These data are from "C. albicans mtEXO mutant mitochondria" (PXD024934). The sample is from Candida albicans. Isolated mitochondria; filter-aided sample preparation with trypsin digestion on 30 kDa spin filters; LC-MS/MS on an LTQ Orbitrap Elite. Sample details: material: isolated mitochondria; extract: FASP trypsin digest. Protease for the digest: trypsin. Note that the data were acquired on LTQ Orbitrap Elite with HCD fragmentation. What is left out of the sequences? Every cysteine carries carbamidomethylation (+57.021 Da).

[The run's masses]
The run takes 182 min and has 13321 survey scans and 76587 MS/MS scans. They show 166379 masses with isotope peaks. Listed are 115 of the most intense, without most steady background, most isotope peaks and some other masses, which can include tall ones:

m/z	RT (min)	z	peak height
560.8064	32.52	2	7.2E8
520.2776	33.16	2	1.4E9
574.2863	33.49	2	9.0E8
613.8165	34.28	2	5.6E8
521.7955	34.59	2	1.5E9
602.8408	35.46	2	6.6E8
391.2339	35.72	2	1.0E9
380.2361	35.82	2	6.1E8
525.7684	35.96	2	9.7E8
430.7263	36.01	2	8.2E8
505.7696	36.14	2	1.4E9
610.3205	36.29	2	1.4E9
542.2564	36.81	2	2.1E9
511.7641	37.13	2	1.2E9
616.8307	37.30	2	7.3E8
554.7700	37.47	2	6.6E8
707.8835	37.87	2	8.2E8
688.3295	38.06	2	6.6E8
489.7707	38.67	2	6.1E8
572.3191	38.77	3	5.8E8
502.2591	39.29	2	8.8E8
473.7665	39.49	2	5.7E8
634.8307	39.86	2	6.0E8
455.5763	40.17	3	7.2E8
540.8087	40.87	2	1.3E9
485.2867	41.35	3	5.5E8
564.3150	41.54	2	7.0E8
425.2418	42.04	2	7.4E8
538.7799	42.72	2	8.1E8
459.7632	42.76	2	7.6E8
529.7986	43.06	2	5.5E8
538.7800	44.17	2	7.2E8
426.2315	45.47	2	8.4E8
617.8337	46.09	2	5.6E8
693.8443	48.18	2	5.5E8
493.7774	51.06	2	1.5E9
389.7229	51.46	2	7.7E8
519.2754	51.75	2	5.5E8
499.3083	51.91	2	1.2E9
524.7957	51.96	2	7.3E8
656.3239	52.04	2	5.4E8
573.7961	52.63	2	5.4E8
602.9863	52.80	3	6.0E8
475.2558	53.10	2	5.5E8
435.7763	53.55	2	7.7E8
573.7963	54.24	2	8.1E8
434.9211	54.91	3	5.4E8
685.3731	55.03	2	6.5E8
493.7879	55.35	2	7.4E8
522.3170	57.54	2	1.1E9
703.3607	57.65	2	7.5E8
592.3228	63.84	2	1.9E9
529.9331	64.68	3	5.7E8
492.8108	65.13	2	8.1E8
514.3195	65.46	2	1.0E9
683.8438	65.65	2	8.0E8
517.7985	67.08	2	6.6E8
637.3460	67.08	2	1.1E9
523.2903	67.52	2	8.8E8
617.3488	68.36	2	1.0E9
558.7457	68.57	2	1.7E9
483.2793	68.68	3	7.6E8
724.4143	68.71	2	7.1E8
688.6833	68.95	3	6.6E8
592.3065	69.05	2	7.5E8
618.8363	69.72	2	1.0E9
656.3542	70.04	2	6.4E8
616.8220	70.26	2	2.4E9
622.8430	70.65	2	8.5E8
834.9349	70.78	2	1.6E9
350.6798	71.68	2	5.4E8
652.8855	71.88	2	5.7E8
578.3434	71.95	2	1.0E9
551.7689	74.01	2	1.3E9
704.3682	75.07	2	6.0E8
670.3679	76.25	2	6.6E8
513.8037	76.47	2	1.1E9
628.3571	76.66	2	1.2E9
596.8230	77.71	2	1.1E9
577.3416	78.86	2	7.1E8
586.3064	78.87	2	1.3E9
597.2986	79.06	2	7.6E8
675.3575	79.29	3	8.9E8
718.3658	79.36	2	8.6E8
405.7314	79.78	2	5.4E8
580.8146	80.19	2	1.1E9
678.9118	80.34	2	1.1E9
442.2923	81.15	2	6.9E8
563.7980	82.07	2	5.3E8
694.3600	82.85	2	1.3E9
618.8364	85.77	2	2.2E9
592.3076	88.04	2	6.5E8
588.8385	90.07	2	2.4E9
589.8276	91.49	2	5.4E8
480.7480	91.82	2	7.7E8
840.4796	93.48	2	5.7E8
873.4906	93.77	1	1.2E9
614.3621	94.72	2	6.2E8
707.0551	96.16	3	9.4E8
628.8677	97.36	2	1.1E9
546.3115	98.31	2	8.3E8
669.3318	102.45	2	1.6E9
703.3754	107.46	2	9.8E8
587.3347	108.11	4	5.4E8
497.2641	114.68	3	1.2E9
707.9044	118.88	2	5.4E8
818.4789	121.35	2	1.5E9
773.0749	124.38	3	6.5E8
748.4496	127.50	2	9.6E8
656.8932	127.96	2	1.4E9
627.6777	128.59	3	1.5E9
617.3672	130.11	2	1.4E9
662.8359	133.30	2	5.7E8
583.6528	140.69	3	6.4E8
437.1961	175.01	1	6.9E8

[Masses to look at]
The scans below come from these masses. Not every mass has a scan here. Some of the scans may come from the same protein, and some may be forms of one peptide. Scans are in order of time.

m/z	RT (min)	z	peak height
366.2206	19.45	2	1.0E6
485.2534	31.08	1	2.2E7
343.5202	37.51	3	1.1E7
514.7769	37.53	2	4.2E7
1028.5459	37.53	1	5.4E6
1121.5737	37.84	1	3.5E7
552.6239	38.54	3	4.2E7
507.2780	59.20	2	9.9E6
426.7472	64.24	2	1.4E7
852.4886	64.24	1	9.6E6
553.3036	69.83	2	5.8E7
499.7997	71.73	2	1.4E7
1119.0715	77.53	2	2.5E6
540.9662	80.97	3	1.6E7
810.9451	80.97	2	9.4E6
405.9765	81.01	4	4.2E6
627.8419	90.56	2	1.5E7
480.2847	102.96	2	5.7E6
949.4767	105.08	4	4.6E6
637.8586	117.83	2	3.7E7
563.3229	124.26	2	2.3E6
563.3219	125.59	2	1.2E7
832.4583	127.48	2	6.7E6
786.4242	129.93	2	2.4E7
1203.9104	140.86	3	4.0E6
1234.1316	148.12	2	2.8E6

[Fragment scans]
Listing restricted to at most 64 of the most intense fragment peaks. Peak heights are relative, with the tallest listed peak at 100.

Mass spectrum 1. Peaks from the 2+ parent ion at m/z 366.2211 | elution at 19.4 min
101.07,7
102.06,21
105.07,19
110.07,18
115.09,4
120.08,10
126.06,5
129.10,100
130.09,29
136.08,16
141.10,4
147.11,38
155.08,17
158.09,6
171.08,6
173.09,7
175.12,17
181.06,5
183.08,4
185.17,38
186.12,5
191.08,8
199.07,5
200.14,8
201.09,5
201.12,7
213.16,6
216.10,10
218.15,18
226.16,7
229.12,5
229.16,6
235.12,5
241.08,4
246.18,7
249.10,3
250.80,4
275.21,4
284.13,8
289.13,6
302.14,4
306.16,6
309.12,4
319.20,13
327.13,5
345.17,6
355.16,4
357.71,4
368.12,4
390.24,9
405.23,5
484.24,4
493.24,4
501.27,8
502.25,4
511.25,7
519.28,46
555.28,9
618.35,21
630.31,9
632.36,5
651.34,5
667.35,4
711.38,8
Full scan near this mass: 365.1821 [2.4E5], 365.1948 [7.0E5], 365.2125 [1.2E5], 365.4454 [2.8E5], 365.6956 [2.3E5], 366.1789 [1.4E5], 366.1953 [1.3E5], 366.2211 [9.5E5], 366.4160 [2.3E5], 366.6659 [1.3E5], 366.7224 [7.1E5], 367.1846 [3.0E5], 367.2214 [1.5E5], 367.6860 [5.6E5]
Match: IVEATAK (0.99)
Source protein: Pyrimidine-specific carbamoyl phosphate synthase-aspartate carbamoyl transferase (URA2, A0A1D8PTD1)
Assignments: y1 147.11, y2 218.15, y3 319.20, y4 390.24, y5 519.28, y6 618.35, b2 213.16, y1-18 129.10, y1-17 130.09, y2-18 200.14, y2-17 201.12, y5-18 501.27, y5-17 502.25, a2 185.17, EAT-18 internal 284.13, EAT internal 302.14, immonium E 102.06

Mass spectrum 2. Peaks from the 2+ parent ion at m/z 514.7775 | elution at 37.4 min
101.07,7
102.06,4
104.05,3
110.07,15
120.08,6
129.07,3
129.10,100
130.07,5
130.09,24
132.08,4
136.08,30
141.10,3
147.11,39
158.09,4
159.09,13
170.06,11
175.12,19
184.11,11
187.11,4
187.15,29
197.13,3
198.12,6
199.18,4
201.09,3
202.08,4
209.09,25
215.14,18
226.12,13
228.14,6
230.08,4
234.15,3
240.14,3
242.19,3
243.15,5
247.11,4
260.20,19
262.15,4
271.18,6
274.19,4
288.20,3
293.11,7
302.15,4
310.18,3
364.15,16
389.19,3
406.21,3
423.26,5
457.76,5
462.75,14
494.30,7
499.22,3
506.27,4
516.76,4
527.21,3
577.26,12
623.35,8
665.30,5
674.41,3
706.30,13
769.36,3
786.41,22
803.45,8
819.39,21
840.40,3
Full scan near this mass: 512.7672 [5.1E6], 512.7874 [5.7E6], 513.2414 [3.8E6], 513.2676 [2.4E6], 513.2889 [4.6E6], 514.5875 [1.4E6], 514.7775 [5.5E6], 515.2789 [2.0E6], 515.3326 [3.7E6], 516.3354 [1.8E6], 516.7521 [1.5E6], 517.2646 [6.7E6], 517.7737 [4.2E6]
Match: NKYEAYLK (0.99)
Source protein: Pyrimidine-specific carbamoyl phosphate synthase-aspartate carbamoyl transferase (URA2, A0A1D8PTD1)
Assignments: y1 147.11, y2 260.20, y3 423.26, y4 494.30, y5 623.35, y6 786.41, y7^2 457.76, b2 243.15, b3 406.21, b6 769.36, y1-18 129.10, y1-17 130.09, y2-18 242.19, b2-17 226.12, b3-17 389.19, prec-17^2 506.27, YEA internal 364.15, YEAY internal 527.21, immonium E 102.06, immonium Y 136.08

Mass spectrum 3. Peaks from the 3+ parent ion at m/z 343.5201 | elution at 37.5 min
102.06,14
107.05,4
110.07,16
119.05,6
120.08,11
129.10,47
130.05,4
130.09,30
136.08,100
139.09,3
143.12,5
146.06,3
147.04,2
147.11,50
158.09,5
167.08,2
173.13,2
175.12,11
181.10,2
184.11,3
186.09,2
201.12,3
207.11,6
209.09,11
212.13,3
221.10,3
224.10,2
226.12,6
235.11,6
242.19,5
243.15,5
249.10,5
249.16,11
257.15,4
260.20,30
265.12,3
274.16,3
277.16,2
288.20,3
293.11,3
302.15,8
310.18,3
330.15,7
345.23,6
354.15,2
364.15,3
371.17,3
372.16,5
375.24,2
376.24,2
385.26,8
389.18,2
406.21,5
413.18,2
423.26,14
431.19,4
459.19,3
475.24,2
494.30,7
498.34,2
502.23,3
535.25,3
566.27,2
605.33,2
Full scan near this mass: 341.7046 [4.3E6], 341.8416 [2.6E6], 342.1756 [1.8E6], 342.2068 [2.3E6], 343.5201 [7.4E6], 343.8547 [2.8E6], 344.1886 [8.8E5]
Same neutral mass as scan 2, in a different charge state and at about the same time. Shared peaks include scan 2's b2, b3, y1, y2, y3 and y4.
Match: NKYEAYLK (0.99)
Source protein: Pyrimidine-specific carbamoyl phosphate synthase-aspartate carbamoyl transferase (URA2, A0A1D8PTD1)
Assignments: y1 147.11, y2 260.20, y3 423.26, y3^2 212.13, y4 494.30, b2 243.15, b3 406.21, b4 535.25, y1-18 129.10, y1-17 130.09, y2-18 242.19, y5-18 605.33, b2-17 226.12, b3-17 389.18, AY-28 internal 207.11, AY internal 235.11, YL-28 internal 249.16, YE-28 internal 265.12, YL internal 277.16, YE internal 293.11, YEA internal 364.15, immonium E 102.06, immonium Y 136.08

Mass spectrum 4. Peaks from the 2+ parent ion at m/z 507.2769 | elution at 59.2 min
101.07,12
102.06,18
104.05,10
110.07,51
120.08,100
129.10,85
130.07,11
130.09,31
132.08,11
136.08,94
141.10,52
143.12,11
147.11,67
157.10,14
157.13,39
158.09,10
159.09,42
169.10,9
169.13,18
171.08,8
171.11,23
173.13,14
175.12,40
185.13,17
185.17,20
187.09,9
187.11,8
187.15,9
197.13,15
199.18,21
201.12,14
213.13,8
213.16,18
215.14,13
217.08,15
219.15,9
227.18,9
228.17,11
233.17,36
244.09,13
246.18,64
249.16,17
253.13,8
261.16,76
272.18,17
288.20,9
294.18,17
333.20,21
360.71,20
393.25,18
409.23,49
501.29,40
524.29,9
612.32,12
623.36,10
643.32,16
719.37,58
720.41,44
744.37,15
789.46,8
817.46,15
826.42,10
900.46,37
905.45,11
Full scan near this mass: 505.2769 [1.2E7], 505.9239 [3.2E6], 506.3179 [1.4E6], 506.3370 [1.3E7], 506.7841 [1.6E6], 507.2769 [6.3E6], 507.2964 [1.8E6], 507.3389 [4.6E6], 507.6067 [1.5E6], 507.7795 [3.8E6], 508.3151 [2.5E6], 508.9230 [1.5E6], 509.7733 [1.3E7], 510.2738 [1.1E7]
Match: IGVDQPAWK (0.99)
Source protein: Pyrimidine-specific carbamoyl phosphate synthase-aspartate carbamoyl transferase (URA2, A0A1D8PTD1)
Assignments: y1 147.11, y2 333.20, y4 501.29, y6 744.37, y8 900.46, b2 171.11, y1-18 129.10, y1-17 130.09, y5-17 612.32, a2 143.12, immonium Q 101.07, immonium W 159.09

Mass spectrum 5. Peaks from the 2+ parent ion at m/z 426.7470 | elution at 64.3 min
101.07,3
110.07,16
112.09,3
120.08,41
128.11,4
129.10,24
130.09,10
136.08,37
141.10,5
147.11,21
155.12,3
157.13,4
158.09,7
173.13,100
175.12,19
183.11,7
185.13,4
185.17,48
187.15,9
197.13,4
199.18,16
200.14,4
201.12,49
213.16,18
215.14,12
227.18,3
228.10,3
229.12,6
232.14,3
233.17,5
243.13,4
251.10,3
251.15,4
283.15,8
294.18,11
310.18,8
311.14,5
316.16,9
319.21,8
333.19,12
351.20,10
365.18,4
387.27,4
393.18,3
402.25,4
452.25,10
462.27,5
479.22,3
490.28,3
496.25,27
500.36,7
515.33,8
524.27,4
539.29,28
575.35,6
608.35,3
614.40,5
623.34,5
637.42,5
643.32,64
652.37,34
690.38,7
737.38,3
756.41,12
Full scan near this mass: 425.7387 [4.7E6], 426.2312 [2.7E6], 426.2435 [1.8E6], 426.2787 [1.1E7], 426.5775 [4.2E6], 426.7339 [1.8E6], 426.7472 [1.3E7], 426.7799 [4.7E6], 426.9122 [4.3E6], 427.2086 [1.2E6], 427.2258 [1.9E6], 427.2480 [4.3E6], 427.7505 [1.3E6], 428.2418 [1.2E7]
Match: SLISTGFK (0.95)
Source protein: Pyrimidine-specific carbamoyl phosphate synthase-aspartate carbamoyl transferase (URA2, A0A1D8PTD1)
Assignments: y1 147.11, y2 294.18, y3 351.20, y4 452.25, y5 539.29, y6 652.37, b2 201.12, y1-18 129.10, y1-17 130.09, b2-18 183.11, a2 173.13, STGF internal 393.18, immonium F 120.08

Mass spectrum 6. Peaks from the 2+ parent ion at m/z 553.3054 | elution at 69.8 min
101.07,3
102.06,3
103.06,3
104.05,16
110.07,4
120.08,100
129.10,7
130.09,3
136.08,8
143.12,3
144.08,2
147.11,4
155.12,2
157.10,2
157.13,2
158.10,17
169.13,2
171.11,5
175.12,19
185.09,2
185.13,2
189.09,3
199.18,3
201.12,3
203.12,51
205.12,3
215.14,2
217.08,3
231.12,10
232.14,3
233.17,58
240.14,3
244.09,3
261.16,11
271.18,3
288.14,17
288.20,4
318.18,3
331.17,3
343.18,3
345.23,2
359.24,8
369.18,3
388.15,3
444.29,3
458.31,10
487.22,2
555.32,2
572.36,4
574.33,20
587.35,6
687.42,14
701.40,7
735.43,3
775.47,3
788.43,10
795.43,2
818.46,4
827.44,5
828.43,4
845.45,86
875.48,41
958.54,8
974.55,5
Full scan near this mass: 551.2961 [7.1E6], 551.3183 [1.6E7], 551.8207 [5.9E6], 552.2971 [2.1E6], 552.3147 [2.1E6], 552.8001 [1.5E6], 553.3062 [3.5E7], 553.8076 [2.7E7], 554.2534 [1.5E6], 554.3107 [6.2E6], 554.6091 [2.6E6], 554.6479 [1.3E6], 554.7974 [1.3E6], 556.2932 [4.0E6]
Match: FLGSNEVAIR (0.99)
Source protein: Pyrimidine-specific carbamoyl phosphate synthase-aspartate carbamoyl transferase (URA2, A0A1D8PTD1)
Assignments: y1 175.12, y2 288.20, y3 359.24, y4 458.31, y5 587.35, y6 701.40, y7 788.43, y8 845.45, y9 958.54, b2 261.16, b3 318.18, y2-17 271.18, y8-18 827.44, y8-17 828.43, a2 233.17, LG-28 internal 143.12, AI-28 internal 157.13, LG internal 171.11, AI internal 185.13, NE internal 244.09, GSNE internal 388.15, immonium E 102.06, immonium F 120.08

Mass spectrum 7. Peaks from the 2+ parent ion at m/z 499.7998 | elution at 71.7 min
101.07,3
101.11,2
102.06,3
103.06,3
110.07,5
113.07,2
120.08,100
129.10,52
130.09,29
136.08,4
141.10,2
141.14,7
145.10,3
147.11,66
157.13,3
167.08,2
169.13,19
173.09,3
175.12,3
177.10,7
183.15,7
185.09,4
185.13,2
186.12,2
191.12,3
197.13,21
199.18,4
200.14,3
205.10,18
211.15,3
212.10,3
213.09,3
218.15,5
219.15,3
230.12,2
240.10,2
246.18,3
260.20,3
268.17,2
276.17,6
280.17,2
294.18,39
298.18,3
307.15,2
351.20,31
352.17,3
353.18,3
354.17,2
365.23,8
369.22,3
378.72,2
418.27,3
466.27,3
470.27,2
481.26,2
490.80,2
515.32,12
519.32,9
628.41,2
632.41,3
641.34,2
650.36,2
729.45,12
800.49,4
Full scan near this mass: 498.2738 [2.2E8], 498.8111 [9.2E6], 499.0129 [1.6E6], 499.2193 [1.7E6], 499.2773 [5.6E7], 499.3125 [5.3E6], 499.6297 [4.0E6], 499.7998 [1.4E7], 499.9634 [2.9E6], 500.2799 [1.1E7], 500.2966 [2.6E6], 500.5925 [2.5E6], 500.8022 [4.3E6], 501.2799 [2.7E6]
Match: QELLPSIAK (0.99)
Source protein: Pyrimidine-specific carbamoyl phosphate synthase-aspartate carbamoyl transferase (URA2, A0A1D8PTD1)
Assignments: y1 147.11, y2 218.15, y4 418.27, y5 515.32, y6 628.41, y1-18 129.10, y1-17 130.09, y2-18 200.14, b2-18 240.10, b3-17 354.17, b4-18 466.27, b6-18 650.36, a1 101.07, a2 230.12, prec-18^2 490.80, LPS-18 internal 280.17, LPS internal 298.18, PSIA internal 369.22, immonium K 101.11, immonium E 102.06

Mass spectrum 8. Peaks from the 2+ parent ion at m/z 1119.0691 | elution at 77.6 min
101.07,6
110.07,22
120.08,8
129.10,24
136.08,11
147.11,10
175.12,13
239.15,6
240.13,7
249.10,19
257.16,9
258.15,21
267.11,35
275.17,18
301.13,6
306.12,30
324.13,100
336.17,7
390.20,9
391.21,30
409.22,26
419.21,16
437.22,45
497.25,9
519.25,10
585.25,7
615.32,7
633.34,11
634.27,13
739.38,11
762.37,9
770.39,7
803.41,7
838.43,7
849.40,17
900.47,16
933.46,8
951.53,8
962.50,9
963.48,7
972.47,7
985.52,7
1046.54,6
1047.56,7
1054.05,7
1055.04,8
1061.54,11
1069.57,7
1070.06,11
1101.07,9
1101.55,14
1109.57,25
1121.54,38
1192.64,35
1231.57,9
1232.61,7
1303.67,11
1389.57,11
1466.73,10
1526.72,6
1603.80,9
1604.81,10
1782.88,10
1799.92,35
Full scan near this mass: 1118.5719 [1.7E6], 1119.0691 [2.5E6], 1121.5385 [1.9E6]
Match: EHGIPVHYLEVLSKDEDQK as its M+1 isotope (0.99)
Source protein: Pyrimidine-specific carbamoyl phosphate synthase-aspartate carbamoyl transferase (URA2, A0A1D8PTD1)
Assignments: y1 147.11, y2 275.17, y3 390.20, y4 519.25, y5 634.27, y6 762.37, y7 849.40, y8 962.50, y9 1061.54, y11 1303.67, y12 1466.73, y13 1603.80, y15 1799.92, y15^2 900.47, y17^2 985.52, y18^2 1054.05, b2 267.11, b3 324.13, b4 437.22, b6 633.34, b7 770.39, b8 933.46, b9 1046.54, y1-18 129.10, y2-18 257.16, y2-17 258.15, y15-17 1782.88, b2-18 249.10, b3-18 306.12, b4-18 419.21, b6-18 615.32, b17-18^2 972.47, a4 409.22, prec-18^2 1109.57, HY internal 301.13, PVHY internal 497.25, PVHYLE internal 739.38, immonium Q 101.07, immonium H 110.07, immonium Y 136.08, y13+i 1604.81

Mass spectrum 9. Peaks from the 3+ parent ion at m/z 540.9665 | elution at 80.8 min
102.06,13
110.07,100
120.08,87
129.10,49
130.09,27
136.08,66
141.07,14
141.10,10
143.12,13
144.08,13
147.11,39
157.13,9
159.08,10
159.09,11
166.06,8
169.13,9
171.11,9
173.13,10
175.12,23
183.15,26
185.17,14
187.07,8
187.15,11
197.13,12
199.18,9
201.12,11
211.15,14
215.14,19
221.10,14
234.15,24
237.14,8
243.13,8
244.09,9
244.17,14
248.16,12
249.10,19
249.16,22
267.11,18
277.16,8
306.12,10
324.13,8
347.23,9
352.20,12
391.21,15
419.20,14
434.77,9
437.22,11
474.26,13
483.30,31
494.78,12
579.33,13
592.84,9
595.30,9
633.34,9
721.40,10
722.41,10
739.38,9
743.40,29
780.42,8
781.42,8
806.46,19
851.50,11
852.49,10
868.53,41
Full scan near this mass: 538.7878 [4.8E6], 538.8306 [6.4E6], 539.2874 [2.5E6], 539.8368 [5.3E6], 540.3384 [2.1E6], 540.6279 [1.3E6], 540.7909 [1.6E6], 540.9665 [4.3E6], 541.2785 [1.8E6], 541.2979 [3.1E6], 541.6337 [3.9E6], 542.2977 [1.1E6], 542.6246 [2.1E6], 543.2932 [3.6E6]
Match: EHGIPVHYLEVLSK (0.99)
Source protein: Pyrimidine-specific carbamoyl phosphate synthase-aspartate carbamoyl transferase (URA2, A0A1D8PTD1)
Assignments: y1 147.11, y2 234.15, y3 347.23, y7 851.50, y8^2 494.78, y10^2 592.84, b2 267.11, b3 324.13, b4 437.22, b6 633.34, y1-18 129.10, y1-17 130.09, y4-17^2 215.14, b2-18 249.10, b3-18 306.12, b4-18 419.20, a1 102.06, PVHYLE internal 739.38, immonium H 110.07, immonium Y 136.08

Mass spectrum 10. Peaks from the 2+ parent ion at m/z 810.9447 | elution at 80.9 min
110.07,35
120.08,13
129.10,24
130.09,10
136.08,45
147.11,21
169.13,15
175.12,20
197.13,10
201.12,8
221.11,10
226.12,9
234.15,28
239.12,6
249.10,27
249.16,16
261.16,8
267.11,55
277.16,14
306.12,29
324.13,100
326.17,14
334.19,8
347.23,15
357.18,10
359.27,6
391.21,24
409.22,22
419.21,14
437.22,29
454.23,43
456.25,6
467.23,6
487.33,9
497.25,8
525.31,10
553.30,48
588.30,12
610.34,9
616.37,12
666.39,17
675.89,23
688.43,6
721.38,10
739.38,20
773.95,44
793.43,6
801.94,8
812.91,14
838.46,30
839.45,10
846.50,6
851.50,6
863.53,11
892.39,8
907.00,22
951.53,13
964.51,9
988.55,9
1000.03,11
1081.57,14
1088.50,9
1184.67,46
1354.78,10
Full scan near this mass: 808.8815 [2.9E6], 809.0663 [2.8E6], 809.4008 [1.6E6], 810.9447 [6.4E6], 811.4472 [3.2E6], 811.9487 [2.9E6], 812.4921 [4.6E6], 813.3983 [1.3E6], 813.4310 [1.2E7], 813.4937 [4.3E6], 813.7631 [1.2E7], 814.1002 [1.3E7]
The same neutral mass as scan 9, at another charge and at about the same time. Shared peaks include scan 9's b2, b3, b4, y1, y2 and y3.
Match: EHGIPVHYLEVLSK (0.99)
Source protein: Pyrimidine-specific carbamoyl phosphate synthase-aspartate carbamoyl transferase (URA2, A0A1D8PTD1)
Assignments: y1 147.11, y2 234.15, y3 347.23, y6 688.43, y8 988.55, y10 1184.67, y12 1354.78, b2 267.11, b3 324.13, b4 437.22, b8^2 467.23, b10^2 588.30, y1-18 129.10, y1-17 130.09, b2-18 249.10, b3-18 306.12, b4-18 419.21, a2 239.12, a4 409.22, prec-18^2 801.94, PV-28 internal 169.13, PV internal 197.13, LS internal 201.12, YL-28 internal 249.16, YL internal 277.16, PVH internal 334.19, PVHY internal 497.25, PVHYL internal 610.34, PVHYLE internal 739.38, immonium H 110.07, immonium Y 136.08

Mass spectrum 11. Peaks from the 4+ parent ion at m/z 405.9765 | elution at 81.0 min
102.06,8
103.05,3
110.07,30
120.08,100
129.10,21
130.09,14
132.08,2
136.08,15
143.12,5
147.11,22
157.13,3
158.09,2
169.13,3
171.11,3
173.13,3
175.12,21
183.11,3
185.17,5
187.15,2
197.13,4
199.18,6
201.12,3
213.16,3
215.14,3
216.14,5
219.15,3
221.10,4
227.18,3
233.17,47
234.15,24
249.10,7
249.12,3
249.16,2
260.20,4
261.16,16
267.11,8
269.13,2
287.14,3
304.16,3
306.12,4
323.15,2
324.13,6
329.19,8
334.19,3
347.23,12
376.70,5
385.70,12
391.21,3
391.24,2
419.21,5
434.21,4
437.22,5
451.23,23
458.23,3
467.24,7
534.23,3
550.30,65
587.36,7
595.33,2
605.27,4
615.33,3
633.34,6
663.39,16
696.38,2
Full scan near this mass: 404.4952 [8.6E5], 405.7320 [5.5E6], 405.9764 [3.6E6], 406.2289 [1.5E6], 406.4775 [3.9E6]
Same neutral mass as scan 9, in a different charge state and at about the same time. The peaks in common include that scan's b2, b3, b4, b6, y1, y2 and y3.
Match: EHGIPVHYLEVLSK (0.99)
Source protein: Pyrimidine-specific carbamoyl phosphate synthase-aspartate carbamoyl transferase (URA2, A0A1D8PTD1)
Assignments: y1 147.11, y2 234.15, y3 347.23, b2 267.11, b3 324.13, b4 437.22, b6 633.34, b7^2 385.70, b8^2 467.24, y1-18 129.10, y1-17 130.09, y2-18 216.14, y4-17^2 215.14, b2-18 249.10, b3-18 306.12, b4-18 419.21, b6-18 615.33, b7-18^2 376.70, b8-18^2 458.23, a1 102.06, PVH internal 334.19, immonium H 110.07, immonium Y 136.08

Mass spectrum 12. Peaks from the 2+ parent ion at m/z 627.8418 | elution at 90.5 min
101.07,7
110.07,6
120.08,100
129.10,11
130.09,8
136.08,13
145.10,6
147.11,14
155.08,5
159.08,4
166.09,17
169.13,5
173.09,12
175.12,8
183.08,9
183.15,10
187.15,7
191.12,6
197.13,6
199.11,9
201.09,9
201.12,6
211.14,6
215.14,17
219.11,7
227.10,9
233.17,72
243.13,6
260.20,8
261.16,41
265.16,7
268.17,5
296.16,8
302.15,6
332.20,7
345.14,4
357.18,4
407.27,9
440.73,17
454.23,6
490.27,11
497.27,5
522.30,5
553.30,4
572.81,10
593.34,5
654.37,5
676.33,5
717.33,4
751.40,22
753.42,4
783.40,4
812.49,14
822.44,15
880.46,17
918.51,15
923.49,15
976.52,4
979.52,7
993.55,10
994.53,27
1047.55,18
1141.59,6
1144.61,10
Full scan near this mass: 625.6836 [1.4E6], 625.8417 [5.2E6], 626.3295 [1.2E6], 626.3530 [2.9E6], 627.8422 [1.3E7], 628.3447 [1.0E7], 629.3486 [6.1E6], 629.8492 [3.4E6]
Match: IFATAGTADFIK (0.99)
Source protein: Pyrimidine-specific carbamoyl phosphate synthase-aspartate carbamoyl transferase (URA2, A0A1D8PTD1)
Assignments: y1 147.11, y2 260.20, y3 407.27, y4 522.30, y5 593.34, y7 751.40, y8 822.44, y9 923.49, y10 994.53, y11 1141.59, b2 261.16, b3 332.20, y1-18 129.10, y1-17 130.09, y10-18 976.52, a2 233.17, AT-28 internal 145.10, AT-18 internal 155.08, GT internal 159.08, AT internal 173.09, FA-28 internal 191.12, FA internal 219.11, GTAD internal 345.14, immonium F 120.08

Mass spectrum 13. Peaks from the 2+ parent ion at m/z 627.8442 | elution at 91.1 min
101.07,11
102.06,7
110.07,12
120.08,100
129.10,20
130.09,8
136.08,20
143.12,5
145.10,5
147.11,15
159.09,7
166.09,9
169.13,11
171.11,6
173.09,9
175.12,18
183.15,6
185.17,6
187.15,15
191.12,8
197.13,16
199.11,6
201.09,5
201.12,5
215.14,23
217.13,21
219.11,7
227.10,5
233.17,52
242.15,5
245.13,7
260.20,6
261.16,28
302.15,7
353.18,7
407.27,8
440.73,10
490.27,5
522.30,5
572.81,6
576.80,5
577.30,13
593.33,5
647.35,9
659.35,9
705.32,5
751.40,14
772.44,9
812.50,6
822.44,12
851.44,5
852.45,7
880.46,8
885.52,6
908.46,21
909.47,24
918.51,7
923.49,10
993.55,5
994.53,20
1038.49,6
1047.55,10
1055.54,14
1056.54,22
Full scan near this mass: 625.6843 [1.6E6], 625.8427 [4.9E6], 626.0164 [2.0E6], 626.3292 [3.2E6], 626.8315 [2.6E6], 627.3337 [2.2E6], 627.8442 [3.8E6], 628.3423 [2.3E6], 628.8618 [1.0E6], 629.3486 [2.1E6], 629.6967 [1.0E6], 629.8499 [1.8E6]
The same precursor as scan 12. Shared peaks include scan 12's y2, y3, y4, y5, y7, y8, y9 and y10.
Match: IFATAGTADFIK (0.99)
Source protein: Pyrimidine-specific carbamoyl phosphate synthase-aspartate carbamoyl transferase (URA2, A0A1D8PTD1)
Assignments: y1 147.11, y2 260.20, y3 407.27, y4 522.30, y5 593.33, y7 751.40, y8 822.44, y9 923.49, y10 994.53, b2 261.16, y1-18 129.10, y1-17 130.09, a2 233.17, immonium F 120.08

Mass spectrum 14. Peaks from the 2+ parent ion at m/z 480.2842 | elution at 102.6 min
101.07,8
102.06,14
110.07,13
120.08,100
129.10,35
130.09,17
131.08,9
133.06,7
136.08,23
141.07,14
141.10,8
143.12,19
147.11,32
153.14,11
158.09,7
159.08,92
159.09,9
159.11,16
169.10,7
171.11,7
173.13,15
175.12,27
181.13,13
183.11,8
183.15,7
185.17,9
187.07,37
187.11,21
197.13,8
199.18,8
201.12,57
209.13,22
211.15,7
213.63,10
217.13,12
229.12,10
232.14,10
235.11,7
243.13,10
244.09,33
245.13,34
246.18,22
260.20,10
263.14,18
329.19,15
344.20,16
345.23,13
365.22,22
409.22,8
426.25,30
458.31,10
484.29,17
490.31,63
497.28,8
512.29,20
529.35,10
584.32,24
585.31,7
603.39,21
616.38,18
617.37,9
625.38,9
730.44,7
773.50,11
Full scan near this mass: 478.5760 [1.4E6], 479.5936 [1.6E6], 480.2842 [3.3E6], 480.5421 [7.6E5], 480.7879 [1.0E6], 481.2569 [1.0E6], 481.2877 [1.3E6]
Match: DAGIIPFVK (0.99)
Source protein: Pyrimidine-specific carbamoyl phosphate synthase-aspartate carbamoyl transferase (URA2, A0A1D8PTD1)
Assignments: y1 147.11, y2 246.18, y4 490.31, y5 603.39, y7 773.50, b2 187.07, b3 244.09, y1-18 129.10, y1-17 130.09, a2 159.08, PFV internal 344.20, immonium F 120.08

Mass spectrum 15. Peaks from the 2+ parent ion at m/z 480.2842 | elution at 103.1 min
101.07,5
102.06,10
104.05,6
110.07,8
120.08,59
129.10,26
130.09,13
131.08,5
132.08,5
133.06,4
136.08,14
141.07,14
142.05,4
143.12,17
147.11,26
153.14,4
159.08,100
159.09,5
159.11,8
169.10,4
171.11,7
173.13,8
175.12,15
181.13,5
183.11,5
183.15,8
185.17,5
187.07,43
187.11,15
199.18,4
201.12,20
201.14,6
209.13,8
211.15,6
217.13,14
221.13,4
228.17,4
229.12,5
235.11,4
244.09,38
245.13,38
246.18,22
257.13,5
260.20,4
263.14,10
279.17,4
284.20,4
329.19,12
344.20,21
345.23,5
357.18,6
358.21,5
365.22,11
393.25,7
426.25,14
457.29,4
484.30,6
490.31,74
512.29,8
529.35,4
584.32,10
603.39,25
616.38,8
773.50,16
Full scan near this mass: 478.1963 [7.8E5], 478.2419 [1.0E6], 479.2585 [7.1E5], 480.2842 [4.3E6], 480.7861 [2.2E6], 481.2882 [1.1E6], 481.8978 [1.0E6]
Same precursor as scan 14. The peaks in common include that scan's b2, b3, y1, y2, y4, y5 and y7.
Match: DAGIIPFVK (0.99)
Source protein: Pyrimidine-specific carbamoyl phosphate synthase-aspartate carbamoyl transferase (URA2, A0A1D8PTD1)
Assignments: y1 147.11, y2 246.18, y3 393.25, y4 490.31, y5 603.39, y7 773.50, b2 187.07, b3 244.09, b4 357.18, y1-18 129.10, y1-17 130.09, y2-18 228.17, a2 159.08, a4 329.19, GI-28 internal 143.12, GI internal 171.11, IP-28 internal 183.15, IP internal 211.15, PF-28 internal 217.13, PF internal 245.13, GII internal 284.20, PFV internal 344.20, IPF internal 358.21, IPFV internal 457.29, immonium F 120.08

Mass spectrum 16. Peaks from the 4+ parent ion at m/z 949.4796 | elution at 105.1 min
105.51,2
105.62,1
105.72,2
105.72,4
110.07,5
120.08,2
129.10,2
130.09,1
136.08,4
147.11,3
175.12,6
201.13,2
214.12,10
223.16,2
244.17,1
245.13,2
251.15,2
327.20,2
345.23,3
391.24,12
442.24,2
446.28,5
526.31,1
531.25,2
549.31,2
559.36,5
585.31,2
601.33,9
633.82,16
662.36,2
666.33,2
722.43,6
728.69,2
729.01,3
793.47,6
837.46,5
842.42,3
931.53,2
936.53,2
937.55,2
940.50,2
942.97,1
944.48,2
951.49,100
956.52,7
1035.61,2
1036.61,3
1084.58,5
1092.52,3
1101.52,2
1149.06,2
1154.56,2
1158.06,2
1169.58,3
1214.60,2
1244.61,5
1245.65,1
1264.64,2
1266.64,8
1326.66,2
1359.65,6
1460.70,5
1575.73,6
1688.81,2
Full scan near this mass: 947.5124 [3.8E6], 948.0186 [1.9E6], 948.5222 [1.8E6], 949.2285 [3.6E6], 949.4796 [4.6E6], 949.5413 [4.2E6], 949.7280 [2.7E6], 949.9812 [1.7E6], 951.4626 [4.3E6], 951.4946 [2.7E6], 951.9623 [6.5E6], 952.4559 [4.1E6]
Match: MIMHVVSEHVENAGVHSGDATLIVPPQDLDPETVR as its M+2 isotope (0.90)
Source protein: Pyrimidine-specific carbamoyl phosphate synthase-aspartate carbamoyl transferase (URA2, A0A1D8PTD1)
Assignments: y1 175.12, y5 601.33, y8 944.48, y10 1169.58, y11 1266.64, y11^2 633.82, b2 245.13, b21^2 1101.52, b22^2 1158.06, b23^2 1214.60, b13-17 1460.70, b21-18^2 1092.52, b22-18^2 1149.06, immonium H 110.07

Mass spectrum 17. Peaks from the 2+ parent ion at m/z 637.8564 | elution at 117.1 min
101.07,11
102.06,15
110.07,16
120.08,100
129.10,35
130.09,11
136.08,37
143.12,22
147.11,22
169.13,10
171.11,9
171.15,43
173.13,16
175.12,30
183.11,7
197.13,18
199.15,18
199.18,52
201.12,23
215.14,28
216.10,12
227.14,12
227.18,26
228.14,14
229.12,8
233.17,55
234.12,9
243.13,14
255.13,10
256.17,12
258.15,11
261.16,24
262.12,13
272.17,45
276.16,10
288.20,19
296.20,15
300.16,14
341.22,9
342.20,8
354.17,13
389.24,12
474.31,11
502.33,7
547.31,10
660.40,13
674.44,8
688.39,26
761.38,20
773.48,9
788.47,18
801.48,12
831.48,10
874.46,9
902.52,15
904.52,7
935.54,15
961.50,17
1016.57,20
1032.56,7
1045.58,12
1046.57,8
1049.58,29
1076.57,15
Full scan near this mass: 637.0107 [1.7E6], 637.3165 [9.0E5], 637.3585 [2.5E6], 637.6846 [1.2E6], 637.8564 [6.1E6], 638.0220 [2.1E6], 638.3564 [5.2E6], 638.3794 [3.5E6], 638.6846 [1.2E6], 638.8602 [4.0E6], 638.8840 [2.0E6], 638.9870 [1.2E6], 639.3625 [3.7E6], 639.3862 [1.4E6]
Match: LSISISEAEVAR (0.80) / something else (0.20)
Source protein: Cytochrome b-c1 complex reductase subunit, mitochondrial (COR1, A0A1D8PP59), if the peptide is right
Assignments: y1 175.12, y7 761.38, y8 874.46, y9 961.50, b2 201.12, b2-18 183.11, b3-18 296.20, a2 173.13, immonium E 102.06
Likely also present: LLNFNSISVIR (2+), giving b2 227.18, y2 288.20, b3 341.22, y7 788.47, y8 935.54, y9 1049.58

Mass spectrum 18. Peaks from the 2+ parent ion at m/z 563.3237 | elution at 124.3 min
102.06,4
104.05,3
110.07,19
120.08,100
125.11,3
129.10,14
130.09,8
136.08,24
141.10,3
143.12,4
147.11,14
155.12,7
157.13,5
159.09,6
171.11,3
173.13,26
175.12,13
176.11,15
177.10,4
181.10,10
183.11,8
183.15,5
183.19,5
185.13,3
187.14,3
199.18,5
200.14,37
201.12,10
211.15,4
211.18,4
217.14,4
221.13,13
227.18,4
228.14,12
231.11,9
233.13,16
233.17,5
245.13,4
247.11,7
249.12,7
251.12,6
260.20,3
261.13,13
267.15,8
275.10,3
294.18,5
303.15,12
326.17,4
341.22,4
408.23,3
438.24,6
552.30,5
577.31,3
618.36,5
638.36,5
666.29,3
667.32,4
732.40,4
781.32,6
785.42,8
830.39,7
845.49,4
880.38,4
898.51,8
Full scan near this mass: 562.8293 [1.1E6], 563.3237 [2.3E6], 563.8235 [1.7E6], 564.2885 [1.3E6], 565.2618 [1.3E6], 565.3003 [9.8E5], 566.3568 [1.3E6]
Match: NILFSIGSFK (0.99)
Source protein: Pyrimidine-specific carbamoyl phosphate synthase-aspartate carbamoyl transferase (URA2, A0A1D8PTD1)
Assignments: y1 147.11, y2 294.18, y4 438.24, y6 638.36, y7 785.42, y8 898.51, b2 228.14, b3 341.22, y1-18 129.10, y1-17 130.09, a2 200.14, immonium F 120.08

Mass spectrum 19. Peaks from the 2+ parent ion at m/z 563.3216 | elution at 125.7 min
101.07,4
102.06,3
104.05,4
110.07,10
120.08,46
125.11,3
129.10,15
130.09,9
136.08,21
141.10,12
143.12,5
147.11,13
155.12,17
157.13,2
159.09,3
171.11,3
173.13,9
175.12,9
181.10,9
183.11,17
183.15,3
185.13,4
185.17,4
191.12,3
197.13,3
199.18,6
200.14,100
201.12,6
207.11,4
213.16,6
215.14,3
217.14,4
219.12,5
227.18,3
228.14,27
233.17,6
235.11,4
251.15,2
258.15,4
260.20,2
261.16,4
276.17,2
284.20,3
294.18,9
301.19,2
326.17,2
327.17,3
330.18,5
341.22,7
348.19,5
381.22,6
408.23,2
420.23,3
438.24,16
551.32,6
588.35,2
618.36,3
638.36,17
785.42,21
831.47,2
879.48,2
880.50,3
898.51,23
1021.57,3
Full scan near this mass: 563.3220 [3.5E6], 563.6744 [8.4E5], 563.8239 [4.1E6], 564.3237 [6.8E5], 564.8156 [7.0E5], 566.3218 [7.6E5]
The same precursor as scan 18. Recurring here: scan 18's b2, b3, y1, y2, y4, y6, y7 and y8.
Match: NILFSIGSFK (0.99)
Source protein: Pyrimidine-specific carbamoyl phosphate synthase-aspartate carbamoyl transferase (URA2, A0A1D8PTD1)
Assignments: y1 147.11, y2 294.18, y3 381.22, y4 438.24, y5 551.32, y6 638.36, y7 785.42, y8 898.51, b2 228.14, b3 341.22, y1-18 129.10, y1-17 130.09, y2-18 276.17, y4-18 420.23, y8-18 880.50, a2 200.14, IG-28 internal 143.12, IG internal 171.11, SI-28 internal 173.13, SI-18 internal 183.11, IL-28 internal 199.18, SI internal 201.12, FS-28 internal 207.11, IL internal 227.18, LF-28 internal 233.17, FS internal 235.11, SIG internal 258.15, LF internal 261.16, LFS-18 internal 330.18, LFS internal 348.19, immonium F 120.08

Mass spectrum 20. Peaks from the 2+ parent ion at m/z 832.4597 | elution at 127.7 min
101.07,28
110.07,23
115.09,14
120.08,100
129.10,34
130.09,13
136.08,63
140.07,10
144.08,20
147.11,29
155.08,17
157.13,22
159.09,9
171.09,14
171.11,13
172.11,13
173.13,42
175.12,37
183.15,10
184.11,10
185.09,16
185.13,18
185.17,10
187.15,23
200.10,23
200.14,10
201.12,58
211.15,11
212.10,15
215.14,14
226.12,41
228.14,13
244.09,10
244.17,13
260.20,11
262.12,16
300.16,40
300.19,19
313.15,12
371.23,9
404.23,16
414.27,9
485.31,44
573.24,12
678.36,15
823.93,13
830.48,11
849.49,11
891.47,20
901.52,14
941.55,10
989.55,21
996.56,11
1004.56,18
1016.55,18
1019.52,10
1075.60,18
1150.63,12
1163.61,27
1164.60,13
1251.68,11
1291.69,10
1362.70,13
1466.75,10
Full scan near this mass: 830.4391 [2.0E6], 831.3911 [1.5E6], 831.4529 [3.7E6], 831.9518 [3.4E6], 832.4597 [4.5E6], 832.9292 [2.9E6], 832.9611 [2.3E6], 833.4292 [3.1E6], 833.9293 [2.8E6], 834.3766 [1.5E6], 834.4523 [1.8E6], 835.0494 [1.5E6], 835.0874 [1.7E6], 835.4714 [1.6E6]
Match: ALDITGPYNIQFIAK (0.90)
Source protein: Pyrimidine-specific carbamoyl phosphate synthase-aspartate carbamoyl transferase (URA2, A0A1D8PTD1)
Assignments: y1 147.11, y8 996.56, y10 1150.63, y11 1251.68, b2 185.13, b3 300.16, y1-18 129.10, y1-17 130.09, y2-18 200.14, y2-17 201.12, a2 157.13, immonium Q 101.07, immonium F 120.08, immonium Y 136.08
Likely also present: QAFNEALNVFNLER (2+), giving y1 175.12, b2 200.10, y5 678.36, y7 891.47, y8 1004.56, y9 1075.60

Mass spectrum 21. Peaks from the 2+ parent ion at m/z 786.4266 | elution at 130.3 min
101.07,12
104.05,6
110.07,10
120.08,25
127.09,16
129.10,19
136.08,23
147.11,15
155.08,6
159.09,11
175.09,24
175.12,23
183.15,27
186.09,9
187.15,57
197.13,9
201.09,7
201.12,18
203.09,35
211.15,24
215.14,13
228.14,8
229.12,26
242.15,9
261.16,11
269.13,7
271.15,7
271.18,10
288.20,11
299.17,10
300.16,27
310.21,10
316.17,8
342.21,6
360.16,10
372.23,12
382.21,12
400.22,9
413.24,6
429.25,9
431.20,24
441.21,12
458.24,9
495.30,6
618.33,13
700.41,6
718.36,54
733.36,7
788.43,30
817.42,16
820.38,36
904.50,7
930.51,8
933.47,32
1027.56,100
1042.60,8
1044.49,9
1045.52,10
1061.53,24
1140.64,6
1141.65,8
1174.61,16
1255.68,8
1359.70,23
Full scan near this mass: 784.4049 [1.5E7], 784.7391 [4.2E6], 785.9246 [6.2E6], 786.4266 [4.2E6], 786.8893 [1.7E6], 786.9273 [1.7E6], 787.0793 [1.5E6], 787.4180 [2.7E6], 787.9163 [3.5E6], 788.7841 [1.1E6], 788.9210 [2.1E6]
Match: AMLDLPIVPYPGER as its M+1 isotope (0.99)
Source protein: Pyrimidine-specific carbamoyl phosphate synthase-aspartate carbamoyl transferase (URA2, A0A1D8PTD1)
Assignments: y1 175.12, y4 458.24, y6 718.36, y7 817.42, y8 930.51, y9 1027.56, y10 1140.64, y11 1255.68, b2 203.09, b3 316.17, b4 431.20, y4-17 441.21, a2 175.09, PIV internal 310.21, LDL internal 342.21, MLD internal 360.16, immonium M 104.05, immonium Y 136.08

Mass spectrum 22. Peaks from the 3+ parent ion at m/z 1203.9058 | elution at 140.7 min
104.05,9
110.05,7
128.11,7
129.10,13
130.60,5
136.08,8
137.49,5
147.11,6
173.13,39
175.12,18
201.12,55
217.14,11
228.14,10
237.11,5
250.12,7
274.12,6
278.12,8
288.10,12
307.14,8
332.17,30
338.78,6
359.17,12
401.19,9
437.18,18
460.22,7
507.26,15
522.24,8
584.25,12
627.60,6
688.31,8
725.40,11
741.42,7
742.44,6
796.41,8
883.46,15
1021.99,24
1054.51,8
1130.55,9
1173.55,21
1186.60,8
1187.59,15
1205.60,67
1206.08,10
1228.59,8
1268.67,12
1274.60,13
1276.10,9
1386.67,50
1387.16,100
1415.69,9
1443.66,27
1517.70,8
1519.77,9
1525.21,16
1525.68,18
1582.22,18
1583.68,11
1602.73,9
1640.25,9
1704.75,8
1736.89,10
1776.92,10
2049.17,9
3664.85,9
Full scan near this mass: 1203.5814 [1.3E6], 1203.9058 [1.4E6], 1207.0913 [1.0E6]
Match: TVMINYNPETVSTDYDEADRLYFEPINLER as its M+2 isotope (0.85) / TVMIN(+0.98)YNPETVSTDYDEADRLYFEPINLER as its M+1 isotope (0.05)
Either deamidation, or the instrument picked a heavier isotope.
Source protein: Pyrimidine-specific carbamoyl phosphate synthase-aspartate carbamoyl transferase (URA2, A0A1D8PTD1)
Assignments, assuming the first: y1 175.12, y6 741.42, y11^2 725.40, y16^2 1021.99, y19^2 1173.55, y23^2 1386.67, y24^2 1443.66, y25^2 1525.21, y26^2 1582.22, b2 201.12, b3 332.17, a2 173.13, MIN internal 359.17, MINY internal 522.24, immonium M 104.05, immonium Y 136.08, y23^2+i 1387.16

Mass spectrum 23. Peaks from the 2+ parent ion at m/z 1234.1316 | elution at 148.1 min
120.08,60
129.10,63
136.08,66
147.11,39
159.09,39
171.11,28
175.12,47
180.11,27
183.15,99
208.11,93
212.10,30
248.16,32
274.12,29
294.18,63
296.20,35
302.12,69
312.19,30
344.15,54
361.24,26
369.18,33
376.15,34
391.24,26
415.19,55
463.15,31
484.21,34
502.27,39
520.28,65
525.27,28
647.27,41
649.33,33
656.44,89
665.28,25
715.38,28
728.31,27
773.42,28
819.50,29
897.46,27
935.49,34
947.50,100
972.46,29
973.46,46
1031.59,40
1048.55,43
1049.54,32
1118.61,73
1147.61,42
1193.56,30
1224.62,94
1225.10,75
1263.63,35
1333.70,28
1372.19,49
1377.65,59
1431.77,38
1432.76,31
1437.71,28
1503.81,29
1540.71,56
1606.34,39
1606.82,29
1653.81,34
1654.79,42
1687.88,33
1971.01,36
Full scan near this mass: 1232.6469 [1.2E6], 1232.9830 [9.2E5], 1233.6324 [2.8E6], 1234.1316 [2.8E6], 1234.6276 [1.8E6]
Match: DDLASYLGQAVDVSPDYPVVITK as its M+2 isotope (0.98)
Source protein: Pyrimidine-specific carbamoyl phosphate synthase-aspartate carbamoyl transferase (URA2, A0A1D8PTD1)
Assignments: y1 147.11, y2 248.16, y3 361.24, y6 656.44, y7 819.50, y9 1031.59, y10 1118.61, y13 1431.77, y16 1687.88, b3 344.15, b4 415.19, b6 665.28, y1-18 129.10, b5-18 484.21, b6-18 647.27, prec-17^2 1224.62, PVV internal 296.20, PDY internal 376.15, immonium Y 136.08

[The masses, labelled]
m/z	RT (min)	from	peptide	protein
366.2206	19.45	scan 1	IVEATAK	URA2
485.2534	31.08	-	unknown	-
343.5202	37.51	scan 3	NKYEAYLK	URA2
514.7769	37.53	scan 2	NKYEAYLK	URA2
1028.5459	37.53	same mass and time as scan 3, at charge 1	NKYEAYLK	URA2
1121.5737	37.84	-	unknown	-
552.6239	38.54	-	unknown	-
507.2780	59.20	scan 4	IGVDQPAWK	URA2
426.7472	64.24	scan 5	SLISTGFK	URA2
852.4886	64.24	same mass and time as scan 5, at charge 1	SLISTGFK	URA2
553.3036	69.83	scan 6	FLGSNEVAIR	URA2
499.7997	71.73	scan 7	QELLPSIAK	URA2
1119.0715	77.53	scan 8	EHGIPVHYLEVLSKDEDQK as its M+1 isotope	URA2
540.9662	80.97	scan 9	EHGIPVHYLEVLSK	URA2
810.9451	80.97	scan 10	EHGIPVHYLEVLSK	URA2
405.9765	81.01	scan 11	EHGIPVHYLEVLSK	URA2
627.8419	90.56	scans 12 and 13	IFATAGTADFIK	URA2
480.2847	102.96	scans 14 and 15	DAGIIPFVK	URA2
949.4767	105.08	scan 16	MIMHVVSEHVENAGVHSGDATLIVPPQDLDPETVR as its M+2 isotope	URA2
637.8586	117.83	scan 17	LSISISEAEVAR (uncertain)	COR1, if the peptide is right
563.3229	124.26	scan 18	NILFSIGSFK	URA2
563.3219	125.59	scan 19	NILFSIGSFK	URA2
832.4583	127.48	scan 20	ALDITGPYNIQFIAK	URA2
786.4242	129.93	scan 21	AMLDLPIVPYPGER as its M+1 isotope	URA2
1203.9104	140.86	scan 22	TVMINYNPETVSTDYDEADRLYFEPINLER as its M+2 isotope	URA2
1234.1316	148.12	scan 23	DDLASYLGQAVDVSPDYPVVITK as its M+2 isotope	URA2

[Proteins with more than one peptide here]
- Scans 1, 2, 3, 4, 5, 6, 7, 8, 9, 10, 11, 12, 13, 14, 15, 16, 18, 19, 20, 21, 22 and 23: 16 peptides of Pyrimidine-specific carbamoyl phosphate synthase-aspartate carbamoyl transferase (URA2, A0A1D8PTD1). These scans cover residues 931-940, 945-953, 1021-1050, 1110-1118, 1157-1179, 1198-1232, 1234-1240, 1244-1258, 1293-1306, 1347-1362, 1367-1376, 1379-1387 and 1395-1425 of its 2216 residues.